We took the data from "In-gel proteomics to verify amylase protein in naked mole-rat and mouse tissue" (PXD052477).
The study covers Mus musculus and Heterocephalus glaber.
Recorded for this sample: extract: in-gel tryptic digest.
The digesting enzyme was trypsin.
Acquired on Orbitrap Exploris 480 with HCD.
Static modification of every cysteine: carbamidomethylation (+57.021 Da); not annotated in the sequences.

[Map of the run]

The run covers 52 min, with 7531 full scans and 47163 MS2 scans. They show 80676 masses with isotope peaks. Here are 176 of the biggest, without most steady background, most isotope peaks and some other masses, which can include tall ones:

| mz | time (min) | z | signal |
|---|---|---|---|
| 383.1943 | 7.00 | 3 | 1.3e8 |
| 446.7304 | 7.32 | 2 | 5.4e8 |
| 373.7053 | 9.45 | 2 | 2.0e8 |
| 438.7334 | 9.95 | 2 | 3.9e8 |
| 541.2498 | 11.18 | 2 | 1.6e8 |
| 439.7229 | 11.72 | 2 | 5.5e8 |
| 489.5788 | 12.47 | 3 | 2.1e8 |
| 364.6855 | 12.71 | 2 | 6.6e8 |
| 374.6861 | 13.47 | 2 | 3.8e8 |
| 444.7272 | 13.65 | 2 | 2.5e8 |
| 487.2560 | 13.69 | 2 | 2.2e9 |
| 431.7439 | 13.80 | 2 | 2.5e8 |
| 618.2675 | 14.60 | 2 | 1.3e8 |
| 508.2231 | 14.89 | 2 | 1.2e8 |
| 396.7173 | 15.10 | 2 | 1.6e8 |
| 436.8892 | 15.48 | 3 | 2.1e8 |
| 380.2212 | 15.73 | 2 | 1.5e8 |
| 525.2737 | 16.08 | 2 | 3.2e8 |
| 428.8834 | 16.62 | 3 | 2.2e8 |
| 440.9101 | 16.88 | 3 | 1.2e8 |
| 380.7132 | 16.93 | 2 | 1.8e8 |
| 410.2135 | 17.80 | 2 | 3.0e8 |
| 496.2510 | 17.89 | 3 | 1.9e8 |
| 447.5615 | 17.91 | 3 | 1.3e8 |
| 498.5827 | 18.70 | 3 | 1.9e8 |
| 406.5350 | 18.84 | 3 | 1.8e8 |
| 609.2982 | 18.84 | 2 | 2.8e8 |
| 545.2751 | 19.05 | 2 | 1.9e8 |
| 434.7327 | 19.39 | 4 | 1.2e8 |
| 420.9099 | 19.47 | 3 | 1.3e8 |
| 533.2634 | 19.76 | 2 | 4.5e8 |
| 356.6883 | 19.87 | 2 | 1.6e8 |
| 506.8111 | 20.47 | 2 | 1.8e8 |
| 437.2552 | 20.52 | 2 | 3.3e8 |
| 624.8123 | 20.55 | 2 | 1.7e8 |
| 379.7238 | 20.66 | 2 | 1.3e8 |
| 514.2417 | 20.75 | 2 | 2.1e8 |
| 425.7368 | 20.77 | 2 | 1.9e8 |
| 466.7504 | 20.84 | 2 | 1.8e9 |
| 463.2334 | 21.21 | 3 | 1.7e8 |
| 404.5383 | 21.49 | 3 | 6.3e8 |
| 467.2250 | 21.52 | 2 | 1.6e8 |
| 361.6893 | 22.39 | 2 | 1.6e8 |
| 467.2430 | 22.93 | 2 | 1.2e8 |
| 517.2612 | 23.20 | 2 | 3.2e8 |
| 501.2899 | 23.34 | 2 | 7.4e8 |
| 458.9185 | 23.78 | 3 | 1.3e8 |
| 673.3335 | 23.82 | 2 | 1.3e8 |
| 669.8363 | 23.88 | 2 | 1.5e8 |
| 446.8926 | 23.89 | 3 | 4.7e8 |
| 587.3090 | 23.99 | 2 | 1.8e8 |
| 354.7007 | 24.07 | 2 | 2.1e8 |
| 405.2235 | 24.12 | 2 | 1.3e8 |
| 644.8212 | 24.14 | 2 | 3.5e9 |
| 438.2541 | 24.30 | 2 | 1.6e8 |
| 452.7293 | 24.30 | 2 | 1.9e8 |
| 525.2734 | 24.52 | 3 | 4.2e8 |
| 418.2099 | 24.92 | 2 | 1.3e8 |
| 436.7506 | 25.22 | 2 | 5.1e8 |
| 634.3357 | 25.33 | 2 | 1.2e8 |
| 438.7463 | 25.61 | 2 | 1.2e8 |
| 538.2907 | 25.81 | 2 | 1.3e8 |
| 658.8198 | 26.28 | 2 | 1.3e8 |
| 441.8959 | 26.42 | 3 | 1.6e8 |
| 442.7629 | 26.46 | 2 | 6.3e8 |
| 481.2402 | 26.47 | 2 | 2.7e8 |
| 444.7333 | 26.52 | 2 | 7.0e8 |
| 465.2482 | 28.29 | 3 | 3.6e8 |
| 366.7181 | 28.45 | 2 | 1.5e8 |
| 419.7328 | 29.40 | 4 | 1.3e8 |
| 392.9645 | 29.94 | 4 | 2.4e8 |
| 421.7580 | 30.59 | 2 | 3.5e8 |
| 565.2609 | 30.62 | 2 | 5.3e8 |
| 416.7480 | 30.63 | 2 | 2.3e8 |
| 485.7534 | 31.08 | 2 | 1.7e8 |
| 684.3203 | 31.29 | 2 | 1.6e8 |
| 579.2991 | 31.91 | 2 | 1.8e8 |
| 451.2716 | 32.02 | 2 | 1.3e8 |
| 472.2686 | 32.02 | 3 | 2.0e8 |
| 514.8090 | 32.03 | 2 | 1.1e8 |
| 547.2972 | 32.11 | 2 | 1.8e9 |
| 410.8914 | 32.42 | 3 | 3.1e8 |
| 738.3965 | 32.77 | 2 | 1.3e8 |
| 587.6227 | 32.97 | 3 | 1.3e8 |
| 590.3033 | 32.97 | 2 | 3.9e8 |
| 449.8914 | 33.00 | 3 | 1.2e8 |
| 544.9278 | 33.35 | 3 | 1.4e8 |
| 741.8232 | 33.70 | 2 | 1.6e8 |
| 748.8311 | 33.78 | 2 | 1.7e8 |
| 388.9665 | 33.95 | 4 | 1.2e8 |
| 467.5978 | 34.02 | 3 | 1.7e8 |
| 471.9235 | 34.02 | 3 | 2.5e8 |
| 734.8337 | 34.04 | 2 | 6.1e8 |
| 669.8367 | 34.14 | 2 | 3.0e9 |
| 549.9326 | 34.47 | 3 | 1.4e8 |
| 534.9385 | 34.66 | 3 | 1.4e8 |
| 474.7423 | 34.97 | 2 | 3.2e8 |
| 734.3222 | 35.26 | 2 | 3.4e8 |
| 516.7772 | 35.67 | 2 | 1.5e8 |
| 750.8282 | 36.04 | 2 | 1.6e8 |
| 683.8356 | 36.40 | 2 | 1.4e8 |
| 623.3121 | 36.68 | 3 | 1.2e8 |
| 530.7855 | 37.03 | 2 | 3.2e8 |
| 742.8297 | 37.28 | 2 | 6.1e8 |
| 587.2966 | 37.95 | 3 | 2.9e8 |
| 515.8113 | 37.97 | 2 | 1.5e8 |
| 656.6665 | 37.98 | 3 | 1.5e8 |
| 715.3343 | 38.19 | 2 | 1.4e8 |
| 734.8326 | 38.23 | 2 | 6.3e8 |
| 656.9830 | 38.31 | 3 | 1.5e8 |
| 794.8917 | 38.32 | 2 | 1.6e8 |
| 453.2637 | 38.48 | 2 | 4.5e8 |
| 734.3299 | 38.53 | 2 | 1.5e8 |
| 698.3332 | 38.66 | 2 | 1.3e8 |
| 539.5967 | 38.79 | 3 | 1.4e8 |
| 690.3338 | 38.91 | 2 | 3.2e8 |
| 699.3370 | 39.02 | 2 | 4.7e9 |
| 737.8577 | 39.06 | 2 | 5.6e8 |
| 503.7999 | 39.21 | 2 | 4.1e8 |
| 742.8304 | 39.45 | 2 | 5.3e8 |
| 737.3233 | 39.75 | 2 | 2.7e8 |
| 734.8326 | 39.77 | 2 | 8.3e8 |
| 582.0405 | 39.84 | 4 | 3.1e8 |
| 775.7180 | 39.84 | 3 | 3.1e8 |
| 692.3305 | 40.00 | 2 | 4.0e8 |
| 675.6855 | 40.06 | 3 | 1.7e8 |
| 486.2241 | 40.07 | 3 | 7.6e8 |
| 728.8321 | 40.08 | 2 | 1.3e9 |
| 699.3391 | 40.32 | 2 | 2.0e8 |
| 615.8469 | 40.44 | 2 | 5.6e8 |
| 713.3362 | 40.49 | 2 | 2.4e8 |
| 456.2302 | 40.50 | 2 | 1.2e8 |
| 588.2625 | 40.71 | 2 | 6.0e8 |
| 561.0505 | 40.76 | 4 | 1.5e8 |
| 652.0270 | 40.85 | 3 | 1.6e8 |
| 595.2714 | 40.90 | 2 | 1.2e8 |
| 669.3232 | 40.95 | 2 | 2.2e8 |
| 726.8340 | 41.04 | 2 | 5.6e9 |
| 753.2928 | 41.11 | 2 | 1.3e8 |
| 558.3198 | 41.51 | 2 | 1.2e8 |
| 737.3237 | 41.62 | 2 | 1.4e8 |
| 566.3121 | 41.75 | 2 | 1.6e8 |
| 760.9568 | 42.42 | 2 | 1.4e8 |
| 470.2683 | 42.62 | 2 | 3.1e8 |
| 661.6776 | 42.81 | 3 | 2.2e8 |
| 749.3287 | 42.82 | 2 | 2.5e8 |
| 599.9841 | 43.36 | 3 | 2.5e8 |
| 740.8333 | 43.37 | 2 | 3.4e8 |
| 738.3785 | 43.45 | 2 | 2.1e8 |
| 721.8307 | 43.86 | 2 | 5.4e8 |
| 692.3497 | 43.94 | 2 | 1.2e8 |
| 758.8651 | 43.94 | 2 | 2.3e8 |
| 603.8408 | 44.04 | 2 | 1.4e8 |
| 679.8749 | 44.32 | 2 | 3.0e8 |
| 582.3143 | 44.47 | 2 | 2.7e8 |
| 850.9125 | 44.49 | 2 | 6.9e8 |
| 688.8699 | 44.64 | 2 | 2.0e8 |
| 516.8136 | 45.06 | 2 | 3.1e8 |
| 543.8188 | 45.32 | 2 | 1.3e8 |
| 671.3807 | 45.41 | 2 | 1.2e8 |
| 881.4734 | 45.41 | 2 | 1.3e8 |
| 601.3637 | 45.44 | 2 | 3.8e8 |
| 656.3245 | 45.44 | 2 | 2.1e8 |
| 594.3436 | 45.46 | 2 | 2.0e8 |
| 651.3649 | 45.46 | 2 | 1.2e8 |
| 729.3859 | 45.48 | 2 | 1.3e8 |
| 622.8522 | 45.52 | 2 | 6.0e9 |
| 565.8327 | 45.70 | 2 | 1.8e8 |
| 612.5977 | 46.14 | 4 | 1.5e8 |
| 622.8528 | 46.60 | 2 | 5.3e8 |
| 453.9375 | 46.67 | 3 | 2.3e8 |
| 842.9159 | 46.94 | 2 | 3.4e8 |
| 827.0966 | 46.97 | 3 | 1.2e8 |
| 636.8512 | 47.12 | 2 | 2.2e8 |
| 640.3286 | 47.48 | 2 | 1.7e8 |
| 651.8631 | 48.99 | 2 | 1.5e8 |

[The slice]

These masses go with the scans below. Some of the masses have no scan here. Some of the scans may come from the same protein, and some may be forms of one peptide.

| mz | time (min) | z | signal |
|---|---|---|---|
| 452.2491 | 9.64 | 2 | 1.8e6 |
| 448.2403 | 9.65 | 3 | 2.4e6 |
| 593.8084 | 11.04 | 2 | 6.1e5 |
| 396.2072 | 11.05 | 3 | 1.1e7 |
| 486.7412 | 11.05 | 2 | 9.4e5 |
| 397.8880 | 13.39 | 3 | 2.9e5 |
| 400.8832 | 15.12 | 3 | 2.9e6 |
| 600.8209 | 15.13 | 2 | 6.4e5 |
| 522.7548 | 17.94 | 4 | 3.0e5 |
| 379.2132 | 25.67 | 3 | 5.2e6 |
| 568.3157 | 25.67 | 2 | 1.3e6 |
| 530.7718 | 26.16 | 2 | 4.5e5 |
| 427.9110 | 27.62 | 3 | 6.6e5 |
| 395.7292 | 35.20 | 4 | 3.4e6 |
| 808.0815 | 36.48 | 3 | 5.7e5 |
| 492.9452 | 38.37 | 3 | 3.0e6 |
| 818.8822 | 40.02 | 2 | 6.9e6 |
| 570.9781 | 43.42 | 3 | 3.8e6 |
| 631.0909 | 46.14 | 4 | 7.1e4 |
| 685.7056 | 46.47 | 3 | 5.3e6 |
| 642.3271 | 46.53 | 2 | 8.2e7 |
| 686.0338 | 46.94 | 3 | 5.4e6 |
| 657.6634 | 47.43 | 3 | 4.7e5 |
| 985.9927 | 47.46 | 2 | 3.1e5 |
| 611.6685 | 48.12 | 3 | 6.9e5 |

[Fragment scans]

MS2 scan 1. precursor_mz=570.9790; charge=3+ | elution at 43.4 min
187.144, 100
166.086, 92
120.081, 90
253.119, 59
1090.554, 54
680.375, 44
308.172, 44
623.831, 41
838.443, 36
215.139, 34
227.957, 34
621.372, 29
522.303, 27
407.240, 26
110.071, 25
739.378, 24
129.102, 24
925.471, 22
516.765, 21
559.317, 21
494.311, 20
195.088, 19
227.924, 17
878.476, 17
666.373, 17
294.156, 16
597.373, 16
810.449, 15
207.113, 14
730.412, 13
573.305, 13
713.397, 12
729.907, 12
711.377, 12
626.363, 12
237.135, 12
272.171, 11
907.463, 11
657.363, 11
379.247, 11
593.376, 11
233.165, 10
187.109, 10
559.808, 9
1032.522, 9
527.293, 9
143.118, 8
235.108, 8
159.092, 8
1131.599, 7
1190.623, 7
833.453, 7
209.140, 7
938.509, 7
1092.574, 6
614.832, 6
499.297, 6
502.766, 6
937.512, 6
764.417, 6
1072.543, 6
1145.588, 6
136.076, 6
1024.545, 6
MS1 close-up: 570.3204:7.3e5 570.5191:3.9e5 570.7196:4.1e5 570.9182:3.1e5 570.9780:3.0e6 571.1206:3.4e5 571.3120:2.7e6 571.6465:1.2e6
Assignments: 166.086 -> y1, 253.119 -> y2, 878.476 -> y7, 1090.554 -> y9, 215.139 -> b2, 522.303 -> b5, 621.372 -> b6, 833.453 -> b8, 623.831 -> b11(2+), 680.375 -> b12(2+), 729.907 -> b13(2+), 235.108 -> y2-18, 1072.543 -> y9-18, 614.832 -> b11-18(2+), 764.417 -> b14-18(2+), 187.144 -> a2, 494.311 -> a5, 593.376 -> a6, 187.109 -> internal-VS, 195.088 -> internal-GH, 209.140 -> internal-HV-28, 237.135 -> internal-HV, 294.156 -> internal-GHV, 308.172 -> internal-IGH, 407.240 -> internal-IGHV, 527.293 -> internal-QREI, 739.378 -> internal-PDQREI, 110.071 -> H immonium, 120.081 -> F immonium, 730.412 -> b13(2+) 13C
Possible identities:
  TLIGHVPDQREIVSF (near certain)

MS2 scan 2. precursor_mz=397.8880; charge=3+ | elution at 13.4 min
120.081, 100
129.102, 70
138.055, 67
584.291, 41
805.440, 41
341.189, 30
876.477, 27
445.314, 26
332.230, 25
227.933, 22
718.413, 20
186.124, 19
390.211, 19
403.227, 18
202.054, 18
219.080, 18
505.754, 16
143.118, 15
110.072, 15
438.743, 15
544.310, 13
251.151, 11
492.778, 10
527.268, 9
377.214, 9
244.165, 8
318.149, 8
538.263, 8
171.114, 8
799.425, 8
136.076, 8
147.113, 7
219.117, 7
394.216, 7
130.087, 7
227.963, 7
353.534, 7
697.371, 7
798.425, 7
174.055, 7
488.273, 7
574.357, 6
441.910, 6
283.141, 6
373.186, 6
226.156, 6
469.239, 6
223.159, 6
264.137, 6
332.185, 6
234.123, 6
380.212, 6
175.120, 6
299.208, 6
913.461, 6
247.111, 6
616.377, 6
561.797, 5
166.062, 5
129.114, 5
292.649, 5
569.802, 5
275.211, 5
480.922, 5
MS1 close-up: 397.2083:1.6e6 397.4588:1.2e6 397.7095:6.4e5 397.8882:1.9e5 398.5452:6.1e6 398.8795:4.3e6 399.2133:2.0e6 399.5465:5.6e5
Assignments: -
Possible identities: no reliable match
Part of the spectrum fits: AM(+15.99)VASGSELGKK/3 at m/z 398.55, with 147.113 -> y1, 219.080 -> b2, 318.149 -> b3, 332.230 -> y3, 445.314 -> y4, 574.357 -> y5, 718.413 -> y7, 805.440 -> y8, 876.477 -> y9

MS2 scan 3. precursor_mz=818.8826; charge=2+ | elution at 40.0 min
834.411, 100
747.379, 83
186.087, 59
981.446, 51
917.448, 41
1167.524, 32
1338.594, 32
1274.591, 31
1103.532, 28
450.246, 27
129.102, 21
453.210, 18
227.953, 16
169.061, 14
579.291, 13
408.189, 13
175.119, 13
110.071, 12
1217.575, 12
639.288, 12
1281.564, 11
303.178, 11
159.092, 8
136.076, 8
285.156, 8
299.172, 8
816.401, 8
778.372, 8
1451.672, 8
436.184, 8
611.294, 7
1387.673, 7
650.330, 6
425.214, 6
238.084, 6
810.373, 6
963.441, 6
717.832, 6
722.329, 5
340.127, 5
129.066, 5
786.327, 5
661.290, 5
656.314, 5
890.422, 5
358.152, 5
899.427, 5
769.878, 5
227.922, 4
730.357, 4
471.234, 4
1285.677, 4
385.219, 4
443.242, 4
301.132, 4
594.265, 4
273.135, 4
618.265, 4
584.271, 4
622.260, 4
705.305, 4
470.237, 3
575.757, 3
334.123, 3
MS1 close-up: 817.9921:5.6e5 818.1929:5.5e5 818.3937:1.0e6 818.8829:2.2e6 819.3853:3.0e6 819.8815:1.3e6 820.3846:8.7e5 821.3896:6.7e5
Assignments: 175.119 -> y1, 303.178 -> y2, 450.246 -> y3, 579.291 -> y4, 650.330 -> y5, 747.379 -> y6, 834.411 -> y7, 981.446 -> y8, 1167.524 -> y9, 584.271 -> y9(2+), 1281.564 -> y10, 1338.594 -> y11, 1451.672 -> y12, 186.087 -> b2, 299.172 -> b3, 470.237 -> b5, 656.314 -> b6, 730.357 -> y6-17, 816.401 -> y7-18, 917.448 -> y8-64, 963.441 -> y8-18, 1103.532 -> y9-64, 575.757 -> y9-17(2+), 1217.575 -> y10-64, 1274.591 -> y11-64, 661.290 -> y11-17(2+), 1387.673 -> y12-64, 717.832 -> y12-17(2+), 169.061 -> b2-17, 453.210 -> b5-17, 639.288 -> b6-17, 786.327 -> b7-17, 810.373 -> parent-17(2+), 273.135 -> internal-NW-28, 285.156 -> internal-LGN, 301.132 -> internal-NW, 334.123 -> internal-WM(+15.99), 358.152 -> internal-GNW, 471.234 -> internal-LGNW, 159.092 -> W immonium
Possible identities:
  GQLGNWM(+15.99)SPAEFQR (near certain)

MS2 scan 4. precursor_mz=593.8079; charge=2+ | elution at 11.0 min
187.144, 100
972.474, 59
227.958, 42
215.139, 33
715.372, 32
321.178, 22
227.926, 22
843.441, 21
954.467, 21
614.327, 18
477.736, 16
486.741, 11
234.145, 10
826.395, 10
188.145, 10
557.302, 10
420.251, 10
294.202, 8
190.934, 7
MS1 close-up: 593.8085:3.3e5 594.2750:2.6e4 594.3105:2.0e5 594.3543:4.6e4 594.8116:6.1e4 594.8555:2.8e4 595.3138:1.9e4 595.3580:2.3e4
Assignments: 234.145 -> y2, 321.178 -> y3, 557.302 -> y5, 614.327 -> y6, 715.372 -> y7, 843.441 -> y8, 972.474 -> y9, 486.741 -> y9(2+), 215.139 -> b2, 954.467 -> y9-18, 477.736 -> y9-18(2+), 187.144 -> a2
Possible identities:
  TLEQTGHVSSK (near certain)

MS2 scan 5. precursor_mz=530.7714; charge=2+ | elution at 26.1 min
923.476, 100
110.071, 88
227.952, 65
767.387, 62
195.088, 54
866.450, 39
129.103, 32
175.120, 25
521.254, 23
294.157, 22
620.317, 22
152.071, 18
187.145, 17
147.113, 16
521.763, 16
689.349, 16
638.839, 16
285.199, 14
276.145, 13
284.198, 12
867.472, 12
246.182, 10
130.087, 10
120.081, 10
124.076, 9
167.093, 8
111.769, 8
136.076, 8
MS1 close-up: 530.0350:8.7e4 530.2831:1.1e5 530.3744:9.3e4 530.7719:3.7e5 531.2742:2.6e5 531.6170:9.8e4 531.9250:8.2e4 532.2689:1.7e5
Assignments: 175.120 -> y1, 521.254 -> y5, 620.317 -> y6, 767.387 -> y7, 866.450 -> y8, 923.476 -> y9, 195.088 -> b2, 294.157 -> b3, 276.145 -> b3-18, 167.093 -> a2, 521.763 -> parent-18(2+), 110.071 -> H immonium, 120.081 -> F immonium
Possible identities:
  HGVFVGSAMR (near certain)

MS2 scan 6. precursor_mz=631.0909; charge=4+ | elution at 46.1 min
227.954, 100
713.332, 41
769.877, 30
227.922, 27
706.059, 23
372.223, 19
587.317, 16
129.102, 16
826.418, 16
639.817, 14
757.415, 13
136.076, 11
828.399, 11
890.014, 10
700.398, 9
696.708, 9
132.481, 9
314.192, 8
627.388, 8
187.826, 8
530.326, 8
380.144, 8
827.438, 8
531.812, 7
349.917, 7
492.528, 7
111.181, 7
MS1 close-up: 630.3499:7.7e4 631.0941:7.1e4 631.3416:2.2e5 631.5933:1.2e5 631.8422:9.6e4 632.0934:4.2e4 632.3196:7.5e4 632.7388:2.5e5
Assignments: 372.223 -> y4, 587.317 -> y6, 700.398 -> y7, 757.415 -> y8, 828.399 -> b7, 639.817 -> b11(2+), 713.332 -> b12(2+), 769.877 -> b13(2+), 826.418 -> b14(2+), 129.102 -> y1-18
Possible identities:
  LARDEGWLAEHM(+15.99)LILGITNPAGK (very likely)

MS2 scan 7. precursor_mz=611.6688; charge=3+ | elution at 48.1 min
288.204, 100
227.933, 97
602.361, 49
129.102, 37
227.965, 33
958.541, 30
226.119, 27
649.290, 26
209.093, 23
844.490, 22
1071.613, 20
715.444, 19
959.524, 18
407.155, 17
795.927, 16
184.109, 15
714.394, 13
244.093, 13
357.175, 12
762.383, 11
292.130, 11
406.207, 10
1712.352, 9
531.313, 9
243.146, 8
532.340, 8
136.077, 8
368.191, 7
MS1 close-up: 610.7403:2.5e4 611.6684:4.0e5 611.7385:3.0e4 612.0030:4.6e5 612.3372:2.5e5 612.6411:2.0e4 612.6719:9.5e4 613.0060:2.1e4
Assignments: 288.204 -> y2, 602.361 -> y5, 715.444 -> y6, 844.490 -> y7, 958.541 -> y8, 1071.613 -> y9, 714.394 -> y12(2+), 795.927 -> y13(2+), 243.146 -> b2, 406.207 -> b3, 649.290 -> b5, 762.383 -> b6, 226.119 -> b2-17, 244.093 -> internal-QD, 292.130 -> internal-YQ, 357.175 -> internal-QDI, 407.155 -> internal-YQD, 136.077 -> Y immonium
Possible identities:
  NKYQDILNEIAKDIR (near certain)

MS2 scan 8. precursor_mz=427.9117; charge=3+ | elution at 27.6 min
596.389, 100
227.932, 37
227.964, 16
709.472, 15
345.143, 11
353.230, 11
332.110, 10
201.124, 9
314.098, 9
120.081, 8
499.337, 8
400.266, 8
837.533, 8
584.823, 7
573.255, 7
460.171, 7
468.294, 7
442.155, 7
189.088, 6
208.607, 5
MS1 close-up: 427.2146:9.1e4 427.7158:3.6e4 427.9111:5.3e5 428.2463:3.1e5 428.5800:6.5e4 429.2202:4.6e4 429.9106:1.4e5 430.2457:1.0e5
Assignments: 400.266 -> y3, 499.337 -> y4, 596.389 -> y5, 709.472 -> y6, 837.533 -> y7, 584.823 -> y10(2+), 573.255 -> b5, 201.124 -> a2, 314.098 -> internal-DSE-18, 332.110 -> internal-DSE, 345.143 -> internal-SEQ, 353.230 -> internal-PVR, 460.171 -> internal-DSEQ
Possible identities:
  LDSEQLPVRPK (near certain)

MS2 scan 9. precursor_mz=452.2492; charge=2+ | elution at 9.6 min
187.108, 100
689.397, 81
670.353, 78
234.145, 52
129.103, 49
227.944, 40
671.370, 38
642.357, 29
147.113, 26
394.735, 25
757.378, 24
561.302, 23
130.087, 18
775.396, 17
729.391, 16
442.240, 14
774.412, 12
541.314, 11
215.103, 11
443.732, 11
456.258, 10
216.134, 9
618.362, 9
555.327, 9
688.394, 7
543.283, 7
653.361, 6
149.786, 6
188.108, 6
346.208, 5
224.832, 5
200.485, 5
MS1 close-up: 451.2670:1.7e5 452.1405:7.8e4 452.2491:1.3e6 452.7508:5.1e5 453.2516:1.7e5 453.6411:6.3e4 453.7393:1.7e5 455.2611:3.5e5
Assignments: 147.113 -> y1, 234.145 -> y2, 618.362 -> y5, 689.397 -> y6, 394.735 -> y7(2+), 215.103 -> b2, 442.240 -> b4, 541.314 -> b5, 670.353 -> b6, 757.378 -> b7, 129.103 -> y1-18, 130.087 -> y1-17, 216.134 -> y2-18, 187.108 -> a2, 642.357 -> a6, 729.391 -> a7, 443.732 -> parent-17(2+), 456.258 -> internal-ARVE
Possible identities:
  DVARVESK (near certain)

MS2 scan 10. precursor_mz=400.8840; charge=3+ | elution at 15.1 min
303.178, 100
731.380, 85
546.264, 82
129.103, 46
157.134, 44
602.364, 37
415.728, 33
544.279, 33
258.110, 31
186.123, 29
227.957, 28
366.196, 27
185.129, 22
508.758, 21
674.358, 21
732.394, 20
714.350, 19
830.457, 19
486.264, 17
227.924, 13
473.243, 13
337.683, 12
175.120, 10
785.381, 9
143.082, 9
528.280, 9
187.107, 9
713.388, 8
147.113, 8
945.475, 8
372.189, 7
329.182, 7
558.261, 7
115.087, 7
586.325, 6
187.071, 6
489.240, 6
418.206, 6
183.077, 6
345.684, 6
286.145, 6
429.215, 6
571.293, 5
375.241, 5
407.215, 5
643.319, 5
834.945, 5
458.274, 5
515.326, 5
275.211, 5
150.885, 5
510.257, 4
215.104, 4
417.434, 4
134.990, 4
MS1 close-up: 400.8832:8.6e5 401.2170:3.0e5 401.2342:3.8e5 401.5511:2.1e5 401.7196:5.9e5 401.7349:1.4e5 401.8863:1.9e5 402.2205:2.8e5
Assignments: 175.120 -> y1, 303.178 -> y2, 418.206 -> y3, 489.240 -> y4, 546.264 -> y5, 674.358 -> y6, 337.683 -> y6(2+), 731.380 -> y7, 366.196 -> y7(2+), 830.457 -> y8, 415.728 -> y8(2+), 945.475 -> y9, 473.243 -> y9(2+), 508.758 -> y10(2+), 544.279 -> y11(2+), 185.129 -> b2, 714.350 -> y7-17, 407.215 -> y8-17(2+), 157.134 -> a2, 115.087 -> internal-AA-28, 143.082 -> internal-AA, 186.123 -> internal-GK, 187.071 -> internal-AD, 187.107 -> internal-DV-28, 215.104 -> internal-DV, 258.110 -> internal-AAD, 372.189 -> internal-KGAD
Possible identities:
  LAADVGKGADQR (near certain)

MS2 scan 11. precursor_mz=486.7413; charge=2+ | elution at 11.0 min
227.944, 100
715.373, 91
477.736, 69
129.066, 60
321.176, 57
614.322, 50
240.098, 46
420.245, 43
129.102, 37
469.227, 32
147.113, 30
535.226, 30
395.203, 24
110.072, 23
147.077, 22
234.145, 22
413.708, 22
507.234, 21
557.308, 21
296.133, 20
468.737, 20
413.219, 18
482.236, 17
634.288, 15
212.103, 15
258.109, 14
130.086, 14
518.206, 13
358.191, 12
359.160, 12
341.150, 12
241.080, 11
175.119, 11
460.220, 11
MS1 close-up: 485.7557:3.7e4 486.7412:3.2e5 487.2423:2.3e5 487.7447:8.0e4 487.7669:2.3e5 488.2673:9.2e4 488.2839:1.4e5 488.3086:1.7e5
Compared with scan 4, this peptide measures about 214.13 Da lighter. The two peak together, so the shorter may have broken off the longer in the ion source. Shared peaks include that scan's y2, y3, y5, y6 and y7.
Assignments: 147.113 -> y1, 234.145 -> y2, 321.176 -> y3, 420.245 -> y4, 557.308 -> y5, 614.322 -> y6, 715.373 -> y7, 358.191 -> y7(2+), 258.109 -> b2, 359.160 -> b3, 129.102 -> y1-18, 130.086 -> y1-17, 413.219 -> y8-18(2+), 413.708 -> y8-17(2+), 240.098 -> b2-18, 241.080 -> b2-17, 341.150 -> b3-18, 535.226 -> b5-18, 634.288 -> b6-18, 477.736 -> parent-18(2+), 296.133 -> internal-TGH, 395.203 -> internal-TGHV, 110.072 -> H immonium
Possible identities:
  EQTGHVSSK (near certain)

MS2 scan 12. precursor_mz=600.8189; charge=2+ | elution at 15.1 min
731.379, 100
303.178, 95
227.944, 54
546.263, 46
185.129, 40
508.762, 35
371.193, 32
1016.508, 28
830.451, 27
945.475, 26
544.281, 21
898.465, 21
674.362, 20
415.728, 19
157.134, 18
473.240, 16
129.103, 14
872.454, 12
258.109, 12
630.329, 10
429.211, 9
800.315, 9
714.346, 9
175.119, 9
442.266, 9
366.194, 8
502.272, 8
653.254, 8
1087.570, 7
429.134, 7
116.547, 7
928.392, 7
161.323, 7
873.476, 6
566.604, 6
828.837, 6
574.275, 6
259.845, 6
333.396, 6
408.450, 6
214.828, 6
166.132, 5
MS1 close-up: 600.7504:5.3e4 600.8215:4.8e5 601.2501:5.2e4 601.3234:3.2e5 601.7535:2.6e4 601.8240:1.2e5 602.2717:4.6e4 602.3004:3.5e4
The same neutral mass as scan 10, at another charge and at about the same time. Shared peaks include scan 10's y7, y7(2+), y8, y8(2+), y9, y9(2+), y10(2+) and y11(2+).
Assignments: 175.119 -> y1, 303.178 -> y2, 546.263 -> y5, 674.362 -> y6, 731.379 -> y7, 366.194 -> y7(2+), 830.451 -> y8, 415.728 -> y8(2+), 945.475 -> y9, 473.240 -> y9(2+), 1016.508 -> y10, 508.762 -> y10(2+), 544.281 -> y11(2+), 185.129 -> b2, 371.193 -> b4, 898.465 -> b10, 714.346 -> y7-17, 157.134 -> a2, 258.109 -> internal-AAD
Possible identities:
  LAADVGKGADQR (near certain)

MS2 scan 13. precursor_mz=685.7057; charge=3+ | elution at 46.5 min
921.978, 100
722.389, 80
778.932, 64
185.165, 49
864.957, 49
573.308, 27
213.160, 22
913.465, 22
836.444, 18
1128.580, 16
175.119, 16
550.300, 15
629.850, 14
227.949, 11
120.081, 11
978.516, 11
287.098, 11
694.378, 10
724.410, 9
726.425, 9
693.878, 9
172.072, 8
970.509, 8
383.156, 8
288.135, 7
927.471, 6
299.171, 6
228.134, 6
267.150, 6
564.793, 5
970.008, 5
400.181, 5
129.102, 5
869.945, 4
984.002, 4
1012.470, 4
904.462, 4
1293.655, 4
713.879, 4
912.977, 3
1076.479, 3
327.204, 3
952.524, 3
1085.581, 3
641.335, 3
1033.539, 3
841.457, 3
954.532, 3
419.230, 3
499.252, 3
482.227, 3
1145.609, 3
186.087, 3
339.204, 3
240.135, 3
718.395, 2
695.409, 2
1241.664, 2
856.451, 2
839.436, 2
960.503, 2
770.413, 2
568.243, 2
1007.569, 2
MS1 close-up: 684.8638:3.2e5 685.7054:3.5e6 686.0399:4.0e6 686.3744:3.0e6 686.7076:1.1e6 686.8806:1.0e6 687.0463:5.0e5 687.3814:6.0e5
Assignments: 175.119 -> y1, 550.300 -> y4, 1145.609 -> y10, 573.308 -> y10(2+), 629.850 -> y11(2+), 693.878 -> y12(2+), 722.389 -> y13(2+), 778.932 -> y14(2+), 836.444 -> y15(2+), 864.957 -> y16(2+), 921.978 -> y17(2+), 978.516 -> y18(2+), 213.160 -> b2, 327.204 -> b3, 499.252 -> b5, 1128.580 -> y10-17, 564.793 -> y10-17(2+), 1241.664 -> y11-17, 713.879 -> y13-17(2+), 770.413 -> y14-17(2+), 856.451 -> y16-17(2+), 912.977 -> y17-18(2+), 913.465 -> y17-17(2+), 970.008 -> y18-17(2+), 482.227 -> b5-17, 185.165 -> a2, 172.072 -> internal-NG, 186.087 -> internal-GQ, 228.134 -> internal-LN, 287.098 -> internal-NGD, 299.171 -> internal-LGQ, 339.204 -> internal-QLP, 400.181 -> internal-LNGD, 120.081 -> F immonium, 694.378 -> y12(2+) 13C, 970.509 -> y18-17(2+) 13C
Possible identities:
  VLNGDLGQLPAGVRDFVER (near certain)

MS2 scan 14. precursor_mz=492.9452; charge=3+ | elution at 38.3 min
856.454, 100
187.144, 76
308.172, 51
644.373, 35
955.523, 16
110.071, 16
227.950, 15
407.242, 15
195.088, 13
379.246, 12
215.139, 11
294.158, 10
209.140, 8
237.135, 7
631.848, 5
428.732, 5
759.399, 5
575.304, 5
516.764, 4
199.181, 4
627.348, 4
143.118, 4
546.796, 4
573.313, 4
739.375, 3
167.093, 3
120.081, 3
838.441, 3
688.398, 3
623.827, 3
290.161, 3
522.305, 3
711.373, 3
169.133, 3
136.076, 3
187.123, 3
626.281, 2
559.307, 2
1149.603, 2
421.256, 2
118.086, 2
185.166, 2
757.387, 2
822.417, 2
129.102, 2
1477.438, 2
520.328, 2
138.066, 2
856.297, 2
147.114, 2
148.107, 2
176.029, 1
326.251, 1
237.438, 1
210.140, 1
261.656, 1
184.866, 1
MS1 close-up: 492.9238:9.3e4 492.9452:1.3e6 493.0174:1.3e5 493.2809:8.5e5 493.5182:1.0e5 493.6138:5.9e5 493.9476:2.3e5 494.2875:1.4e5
Against scan 1, the neutral mass is about 234.10 Da lighter. Shared peaks include that scan's b2, b5 and b11(2+). Moved by the same mass: that scan's y7 to 644.373 (y5 here), y9 to 856.454 (y7 here).
Assignments: 118.086 -> y1, 644.373 -> y5, 759.399 -> y6, 856.454 -> y7, 428.732 -> y7(2+), 955.523 -> y8, 546.796 -> y9(2+), 1149.603 -> y10, 575.304 -> y10(2+), 631.848 -> y11(2+), 215.139 -> b2, 522.305 -> b5, 261.656 -> b5(2+), 559.307 -> b10(2+), 623.827 -> b11(2+), 627.348 -> y5-17, 838.441 -> y7-18, 187.144 -> a2, 167.093 -> internal-GH-28, 195.088 -> internal-GH, 209.140 -> internal-HV-28, 237.135 -> internal-HV, 294.158 -> internal-GHV, 308.172 -> internal-IGH, 407.242 -> internal-IGHV, 421.256 -> internal-LIGH, 739.375 -> internal-PDQREI, 110.071 -> H immonium
Possible identities:
  TLIGHVPDQREIV (near certain)

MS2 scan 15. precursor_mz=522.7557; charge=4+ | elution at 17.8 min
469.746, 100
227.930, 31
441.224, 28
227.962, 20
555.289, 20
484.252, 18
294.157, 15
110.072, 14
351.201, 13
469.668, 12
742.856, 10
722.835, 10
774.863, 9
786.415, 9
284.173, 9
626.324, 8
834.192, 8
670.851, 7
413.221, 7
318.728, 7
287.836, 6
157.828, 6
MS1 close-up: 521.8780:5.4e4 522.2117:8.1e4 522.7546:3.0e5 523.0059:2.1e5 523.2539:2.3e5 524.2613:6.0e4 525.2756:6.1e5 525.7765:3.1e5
Assignments: 284.173 -> y2, 484.252 -> y4, 555.289 -> y5, 626.324 -> y6, 774.863 -> y15(2+), 294.157 -> b3, 441.224 -> b4, 742.856 -> y15-64(2+), 722.835 -> b14-18(2+), 110.072 -> H immonium
Possible identities:
  HGVFVGSAM(+15.99)RSESTAAAEHK (very likely)

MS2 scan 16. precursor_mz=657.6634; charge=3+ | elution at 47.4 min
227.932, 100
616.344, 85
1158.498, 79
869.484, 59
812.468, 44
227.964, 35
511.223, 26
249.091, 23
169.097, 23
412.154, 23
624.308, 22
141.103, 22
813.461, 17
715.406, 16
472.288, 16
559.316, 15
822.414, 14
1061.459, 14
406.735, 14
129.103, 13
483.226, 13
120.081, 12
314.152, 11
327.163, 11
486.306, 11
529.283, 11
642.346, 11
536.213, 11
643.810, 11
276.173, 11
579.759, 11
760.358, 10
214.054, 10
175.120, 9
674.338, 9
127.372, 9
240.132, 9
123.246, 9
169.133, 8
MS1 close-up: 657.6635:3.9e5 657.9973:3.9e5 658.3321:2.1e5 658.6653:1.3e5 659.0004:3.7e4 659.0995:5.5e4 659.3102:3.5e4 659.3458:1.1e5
Assignments: 175.120 -> y1, 472.288 -> y4, 559.316 -> y5, 616.344 -> y6, 715.406 -> y7, 812.468 -> y8, 406.735 -> y8(2+), 869.484 -> y9, 674.338 -> y13(2+), 249.091 -> b2, 412.154 -> b3, 511.223 -> b4, 624.308 -> b5, 642.346 -> y13-64(2+), 483.226 -> a4, 120.081 -> F immonium
Possible identities:
  TM(+15.99)YVLPFSM(+15.99)GPVGSPLSR (near certain)

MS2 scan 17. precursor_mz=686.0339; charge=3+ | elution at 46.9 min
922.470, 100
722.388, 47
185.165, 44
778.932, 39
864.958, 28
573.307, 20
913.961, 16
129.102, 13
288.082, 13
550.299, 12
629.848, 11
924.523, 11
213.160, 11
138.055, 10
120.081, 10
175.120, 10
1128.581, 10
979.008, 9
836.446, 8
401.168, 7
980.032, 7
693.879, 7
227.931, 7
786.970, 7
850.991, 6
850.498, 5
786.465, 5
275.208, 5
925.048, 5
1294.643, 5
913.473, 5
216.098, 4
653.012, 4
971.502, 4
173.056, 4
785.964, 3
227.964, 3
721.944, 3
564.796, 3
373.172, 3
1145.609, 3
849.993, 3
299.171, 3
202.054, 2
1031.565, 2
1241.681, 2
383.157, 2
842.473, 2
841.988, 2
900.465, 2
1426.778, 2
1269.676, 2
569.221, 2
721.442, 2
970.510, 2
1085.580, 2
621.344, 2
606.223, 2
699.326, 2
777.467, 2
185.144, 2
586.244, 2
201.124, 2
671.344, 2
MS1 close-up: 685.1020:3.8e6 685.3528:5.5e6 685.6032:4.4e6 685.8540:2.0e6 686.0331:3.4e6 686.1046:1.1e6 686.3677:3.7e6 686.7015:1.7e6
Compared with scan 13, the neutral mass is about 0.98 Da heavier. Shared peaks include scan 13's y10, y10(2+), y11(2+), y12(2+), y13(2+), y14(2+), y15(2+) and y16(2+). Moved by the same mass, divided by the ion's charge: that scan's y17(2+) to 922.470, y18(2+) to 979.008.
Assignments: 175.120 -> y1, 550.299 -> y4, 1145.609 -> y10, 573.307 -> y10(2+), 629.848 -> y11(2+), 693.879 -> y12(2+), 722.388 -> y13(2+), 778.932 -> y14(2+), 836.446 -> y15(2+), 864.958 -> y16(2+), 922.470 -> y17(2+), 979.008 -> y18(2+), 653.012 -> y18(3+), 213.160 -> b2, 1128.581 -> y10-17, 564.796 -> y10-17(2+), 913.473 -> y17-18(2+), 913.961 -> y17-17(2+), 185.165 -> a2, 173.056 -> internal-N(+0.98)G, 288.082 -> internal-N(+0.98)GD, 299.171 -> internal-LGQ, 401.168 -> internal-LN(+0.98)GD, 120.081 -> F immonium
Possible identities:
  VLN(+0.98)GDLGQLPAGVRDFVER (near certain)

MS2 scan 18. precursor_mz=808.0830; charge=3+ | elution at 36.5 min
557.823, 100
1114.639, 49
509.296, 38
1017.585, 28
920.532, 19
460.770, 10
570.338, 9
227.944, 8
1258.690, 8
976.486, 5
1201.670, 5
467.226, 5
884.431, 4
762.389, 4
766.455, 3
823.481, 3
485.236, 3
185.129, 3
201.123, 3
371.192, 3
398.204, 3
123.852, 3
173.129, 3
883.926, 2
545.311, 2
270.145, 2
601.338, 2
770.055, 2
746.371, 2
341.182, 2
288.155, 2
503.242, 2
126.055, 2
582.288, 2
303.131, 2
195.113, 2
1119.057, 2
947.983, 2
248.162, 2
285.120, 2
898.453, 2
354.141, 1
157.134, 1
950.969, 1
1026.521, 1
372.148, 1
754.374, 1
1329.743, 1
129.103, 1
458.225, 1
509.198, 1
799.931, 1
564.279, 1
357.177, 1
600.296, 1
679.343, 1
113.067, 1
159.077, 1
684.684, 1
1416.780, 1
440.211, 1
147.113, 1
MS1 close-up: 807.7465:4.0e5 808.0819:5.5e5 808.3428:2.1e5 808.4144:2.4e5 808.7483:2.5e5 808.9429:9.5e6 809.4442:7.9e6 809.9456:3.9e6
Assignments: 147.113 -> y1, 248.162 -> y2, 762.389 -> y13(2+), 883.926 -> y16(2+), 947.983 -> y17(2+), 976.486 -> y18(2+), 1119.057 -> y21(2+), 746.371 -> y21(3+), 770.055 -> y22(3+), 185.129 -> b2, 371.192 -> b4, 898.453 -> b10, 1026.521 -> b11, 950.969 -> b19(2+), 129.103 -> y1-18, 157.134 -> a2, 884.431 -> y16(2+) 13C
Possible identities:
  LAADVGKGADQREFTGLGNCITK picked at isotope +1 (very likely)

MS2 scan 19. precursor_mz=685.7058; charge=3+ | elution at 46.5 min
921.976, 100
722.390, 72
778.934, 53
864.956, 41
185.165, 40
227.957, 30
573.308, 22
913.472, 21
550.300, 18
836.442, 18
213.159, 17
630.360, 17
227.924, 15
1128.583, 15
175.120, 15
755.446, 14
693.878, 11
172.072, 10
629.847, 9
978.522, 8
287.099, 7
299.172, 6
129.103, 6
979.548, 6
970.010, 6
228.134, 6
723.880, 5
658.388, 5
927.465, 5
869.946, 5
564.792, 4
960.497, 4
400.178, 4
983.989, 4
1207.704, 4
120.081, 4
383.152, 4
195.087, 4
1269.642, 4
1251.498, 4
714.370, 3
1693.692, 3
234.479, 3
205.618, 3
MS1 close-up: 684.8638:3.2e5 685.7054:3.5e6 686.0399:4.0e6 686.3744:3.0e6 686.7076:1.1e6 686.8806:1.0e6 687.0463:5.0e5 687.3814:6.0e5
The same precursor as scan 13 and at about the same time. The peaks in common include that scan's y11(2+), y12(2+), y13(2+), y14(2+), y15(2+), y16(2+), y17(2+) and y18(2+).
Assignments: 175.120 -> y1, 550.300 -> y4, 573.308 -> y10(2+), 629.847 -> y11(2+), 693.878 -> y12(2+), 722.390 -> y13(2+), 778.934 -> y14(2+), 836.442 -> y15(2+), 864.956 -> y16(2+), 921.976 -> y17(2+), 978.522 -> y18(2+), 213.159 -> b2, 960.497 -> y8-17, 1128.583 -> y10-17, 564.792 -> y10-17(2+), 913.472 -> y17-17(2+), 970.010 -> y18-17(2+), 185.165 -> a2, 172.072 -> internal-NG, 228.134 -> internal-LN, 287.099 -> internal-NGD, 299.172 -> internal-LGQ, 120.081 -> F immonium
Possible identities:
  VLNGDLGQLPAGVRDFVER (near certain)

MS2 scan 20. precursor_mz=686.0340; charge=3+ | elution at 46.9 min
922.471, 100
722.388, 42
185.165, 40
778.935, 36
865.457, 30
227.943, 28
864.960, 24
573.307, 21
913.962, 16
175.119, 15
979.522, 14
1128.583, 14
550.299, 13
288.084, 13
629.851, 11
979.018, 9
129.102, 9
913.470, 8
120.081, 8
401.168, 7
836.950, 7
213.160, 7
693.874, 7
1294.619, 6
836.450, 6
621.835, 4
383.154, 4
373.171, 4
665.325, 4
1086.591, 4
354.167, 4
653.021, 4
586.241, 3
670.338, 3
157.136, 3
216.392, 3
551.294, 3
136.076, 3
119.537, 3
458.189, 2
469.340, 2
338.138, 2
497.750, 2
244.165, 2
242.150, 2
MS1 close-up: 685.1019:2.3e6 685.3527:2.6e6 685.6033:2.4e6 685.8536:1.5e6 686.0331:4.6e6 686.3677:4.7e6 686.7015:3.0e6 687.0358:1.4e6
Same precursor as scan 17 and at about the same time. Shared peaks include scan 17's y11(2+), y12(2+), y13(2+), y14(2+), y15(2+), y16(2+), y17(2+) and y18(2+).
Assignments: 175.119 -> y1, 550.299 -> y4, 665.325 -> y5, 573.307 -> y10(2+), 629.851 -> y11(2+), 693.874 -> y12(2+), 722.388 -> y13(2+), 778.935 -> y14(2+), 836.450 -> y15(2+), 864.960 -> y16(2+), 922.471 -> y17(2+), 979.018 -> y18(2+), 213.160 -> b2, 670.338 -> b7, 1128.583 -> y10-17, 913.470 -> y17-18(2+), 913.962 -> y17-17(2+), 185.165 -> a2, 242.150 -> internal-QL, 288.084 -> internal-N(+0.98)GD, 401.168 -> internal-LN(+0.98)GD, 120.081 -> F immonium, 836.950 -> y15(2+) 13C, 865.457 -> y16(2+) 13C, 979.522 -> y18(2+) 13C
Possible identities:
  VLN(+0.98)GDLGQLPAGVRDFVER (near certain)

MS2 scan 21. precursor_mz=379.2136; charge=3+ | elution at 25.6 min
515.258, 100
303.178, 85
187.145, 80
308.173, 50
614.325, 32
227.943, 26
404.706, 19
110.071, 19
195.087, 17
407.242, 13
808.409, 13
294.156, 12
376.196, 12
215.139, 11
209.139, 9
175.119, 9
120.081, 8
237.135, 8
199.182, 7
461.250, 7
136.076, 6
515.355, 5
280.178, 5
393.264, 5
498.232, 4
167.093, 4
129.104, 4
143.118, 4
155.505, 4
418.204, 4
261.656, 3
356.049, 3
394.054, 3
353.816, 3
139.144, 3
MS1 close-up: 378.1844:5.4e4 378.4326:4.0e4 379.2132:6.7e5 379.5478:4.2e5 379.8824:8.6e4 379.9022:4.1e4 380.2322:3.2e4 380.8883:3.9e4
Compared with scan 14, the neutral mass is about 341.19 Da lighter. Recurring here: that scan's b2 and b5(2+). Moved by the same mass, divided by the ion's charge: scan 14's y5 to 303.178 (y2 here), y6 to 418.204 (y3 here), y7 to 515.258 (y4 here), y8 to 614.325 (y5 here), y9(2+) to 376.196 (y6(2+) here).
Assignments: 175.119 -> y1, 303.178 -> y2, 418.204 -> y3, 515.258 -> y4, 614.325 -> y5, 376.196 -> y6(2+), 808.409 -> y7, 404.706 -> y7(2+), 461.250 -> y8(2+), 215.139 -> b2, 261.656 -> b5(2+), 498.232 -> y4-17, 187.145 -> a2, 167.093 -> internal-GH-28, 195.087 -> internal-GH, 209.139 -> internal-HV-28, 237.135 -> internal-HV, 294.156 -> internal-GHV, 308.173 -> internal-IGH, 407.242 -> internal-IGHV, 110.071 -> H immonium
Possible identities:
  TLIGHVPDQR (near certain)

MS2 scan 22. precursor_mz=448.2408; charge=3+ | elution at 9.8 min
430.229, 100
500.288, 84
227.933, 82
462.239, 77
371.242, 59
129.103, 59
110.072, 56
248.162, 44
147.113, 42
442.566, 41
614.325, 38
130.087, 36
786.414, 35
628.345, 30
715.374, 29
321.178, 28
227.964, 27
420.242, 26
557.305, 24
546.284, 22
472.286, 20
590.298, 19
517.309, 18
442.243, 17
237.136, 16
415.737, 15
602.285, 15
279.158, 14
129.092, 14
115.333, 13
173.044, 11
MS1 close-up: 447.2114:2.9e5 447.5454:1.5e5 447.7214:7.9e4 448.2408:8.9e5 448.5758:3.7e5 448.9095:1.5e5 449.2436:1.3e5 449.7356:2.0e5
Against scan 4, this peptide measures about 156.10 Da heavier. Shared peaks include that scan's y3, y5, y6 and y7. Shifted by that mass: that scan's b2 to 371.242 (b3 here).
Assignments: 147.113 -> y1, 321.178 -> y3, 420.242 -> y4, 557.305 -> y5, 279.158 -> y5(2+), 614.325 -> y6, 715.374 -> y7, 371.242 -> b3, 500.288 -> b4, 628.345 -> b5, 786.414 -> b7, 462.239 -> b8(2+), 129.103 -> y1-18, 130.087 -> y1-17, 546.284 -> b10-18(2+), 590.298 -> b11-17(2+), 472.286 -> a4, 442.243 -> parent-18(3+), 442.566 -> parent-17(3+), 237.136 -> internal-HV, 110.072 -> H immonium
Possible identities:
  RTLEQTGHVSSK (near certain)

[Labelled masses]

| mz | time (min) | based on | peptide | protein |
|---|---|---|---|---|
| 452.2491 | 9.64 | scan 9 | DVARVESK | Phosphoenolpyruvate carboxykinase [GTP], mitochondrial (G5B2A0) |
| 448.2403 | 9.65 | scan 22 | RTLEQTGHVSSK | Iqgap2 |
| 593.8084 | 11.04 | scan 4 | TLEQTGHVSSK | Iqgap2 |
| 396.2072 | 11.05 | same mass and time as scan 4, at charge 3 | TLEQTGHVSSK | Iqgap2 |
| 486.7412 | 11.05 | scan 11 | EQTGHVSSK | Iqgap2 |
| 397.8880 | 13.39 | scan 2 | unknown | - |
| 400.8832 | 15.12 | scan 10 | LAADVGKGADQR | SLC25A4 |
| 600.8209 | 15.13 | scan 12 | LAADVGKGADQR | SLC25A4 |
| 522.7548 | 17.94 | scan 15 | HGVFVGSAM(+15.99)RSESTAAAEHK | Phosphoenolpyruvate carboxykinase [GTP], mitochondrial (G5B2A0) |
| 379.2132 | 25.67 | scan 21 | TLIGHVPDQR | Phosphoenolpyruvate carboxykinase [GTP], mitochondrial (G5B2A0) |
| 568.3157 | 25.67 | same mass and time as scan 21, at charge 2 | TLIGHVPDQR | Phosphoenolpyruvate carboxykinase [GTP], mitochondrial (G5B2A0) |
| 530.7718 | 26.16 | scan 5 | HGVFVGSAMR | Phosphoenolpyruvate carboxykinase [GTP], mitochondrial (G5B2A0) |
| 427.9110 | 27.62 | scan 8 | LDSEQLPVRPK | CD2-associated protein (G5ASY7) |
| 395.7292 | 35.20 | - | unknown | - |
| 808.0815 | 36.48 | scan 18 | LAADVGKGADQREFTGLGNCITK picked at isotope +1 | SLC25A4 |
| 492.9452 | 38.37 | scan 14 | TLIGHVPDQREIV | Phosphoenolpyruvate carboxykinase [GTP], mitochondrial (G5B2A0) |
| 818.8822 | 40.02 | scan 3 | GQLGNWM(+15.99)SPAEFQR | Phosphoenolpyruvate carboxykinase [GTP], mitochondrial (G5B2A0) |
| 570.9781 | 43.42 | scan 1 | TLIGHVPDQREIVSF | Phosphoenolpyruvate carboxykinase [GTP], mitochondrial (G5B2A0) |
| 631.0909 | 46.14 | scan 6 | LARDEGWLAEHM(+15.99)LILGITNPAGK | Phosphoenolpyruvate carboxykinase [GTP], mitochondrial (G5B2A0) |
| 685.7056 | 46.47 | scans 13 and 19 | VLNGDLGQLPAGVRDFVER | Phosphoenolpyruvate carboxykinase [GTP], mitochondrial (G5B2A0) |
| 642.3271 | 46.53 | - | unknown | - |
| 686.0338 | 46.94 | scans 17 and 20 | VLN(+0.98)GDLGQLPAGVRDFVER | Phosphoenolpyruvate carboxykinase [GTP], mitochondrial (G5B2A0) |
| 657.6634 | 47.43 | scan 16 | TM(+15.99)YVLPFSM(+15.99)GPVGSPLSR | Phosphoenolpyruvate carboxykinase [GTP], mitochondrial (G5B2A0) |
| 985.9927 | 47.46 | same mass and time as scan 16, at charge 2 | TM(+15.99)YVLPFSM(+15.99)GPVGSPLSR | Phosphoenolpyruvate carboxykinase [GTP], mitochondrial (G5B2A0) |
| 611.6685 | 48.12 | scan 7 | NKYQDILNEIAKDIR | Iqgap2 |

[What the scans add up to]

- Scans 1, 3, 5, 6, 9, 13, 14, 15, 16, 17, 19, 20 and 21: 10 peptides of Phosphoenolpyruvate carboxykinase [GTP], mitochondrial (GW7_11972, G5B2A0, Heterocephalus glaber). These scans cover residues 32-50, 101-108, 129-142, 156-173, 235-249, 272-294 and 470-489 of its 640 residues.
- Scans 4, 7, 11 and 22: 4 peptides of Ras GTPase-activating-like protein IQGAP2 (Iqgap2, Q3UQ44, Mus musculus). These scans cover residues 1379-1405 of its 1575 residues.
- Scans 10, 12 and 18: 2 peptides of ADP/ATP translocase (SLC25A4, A0A0P6JHH8, Heterocephalus glaber). These scans cover residues 141-163 of its 298 residues.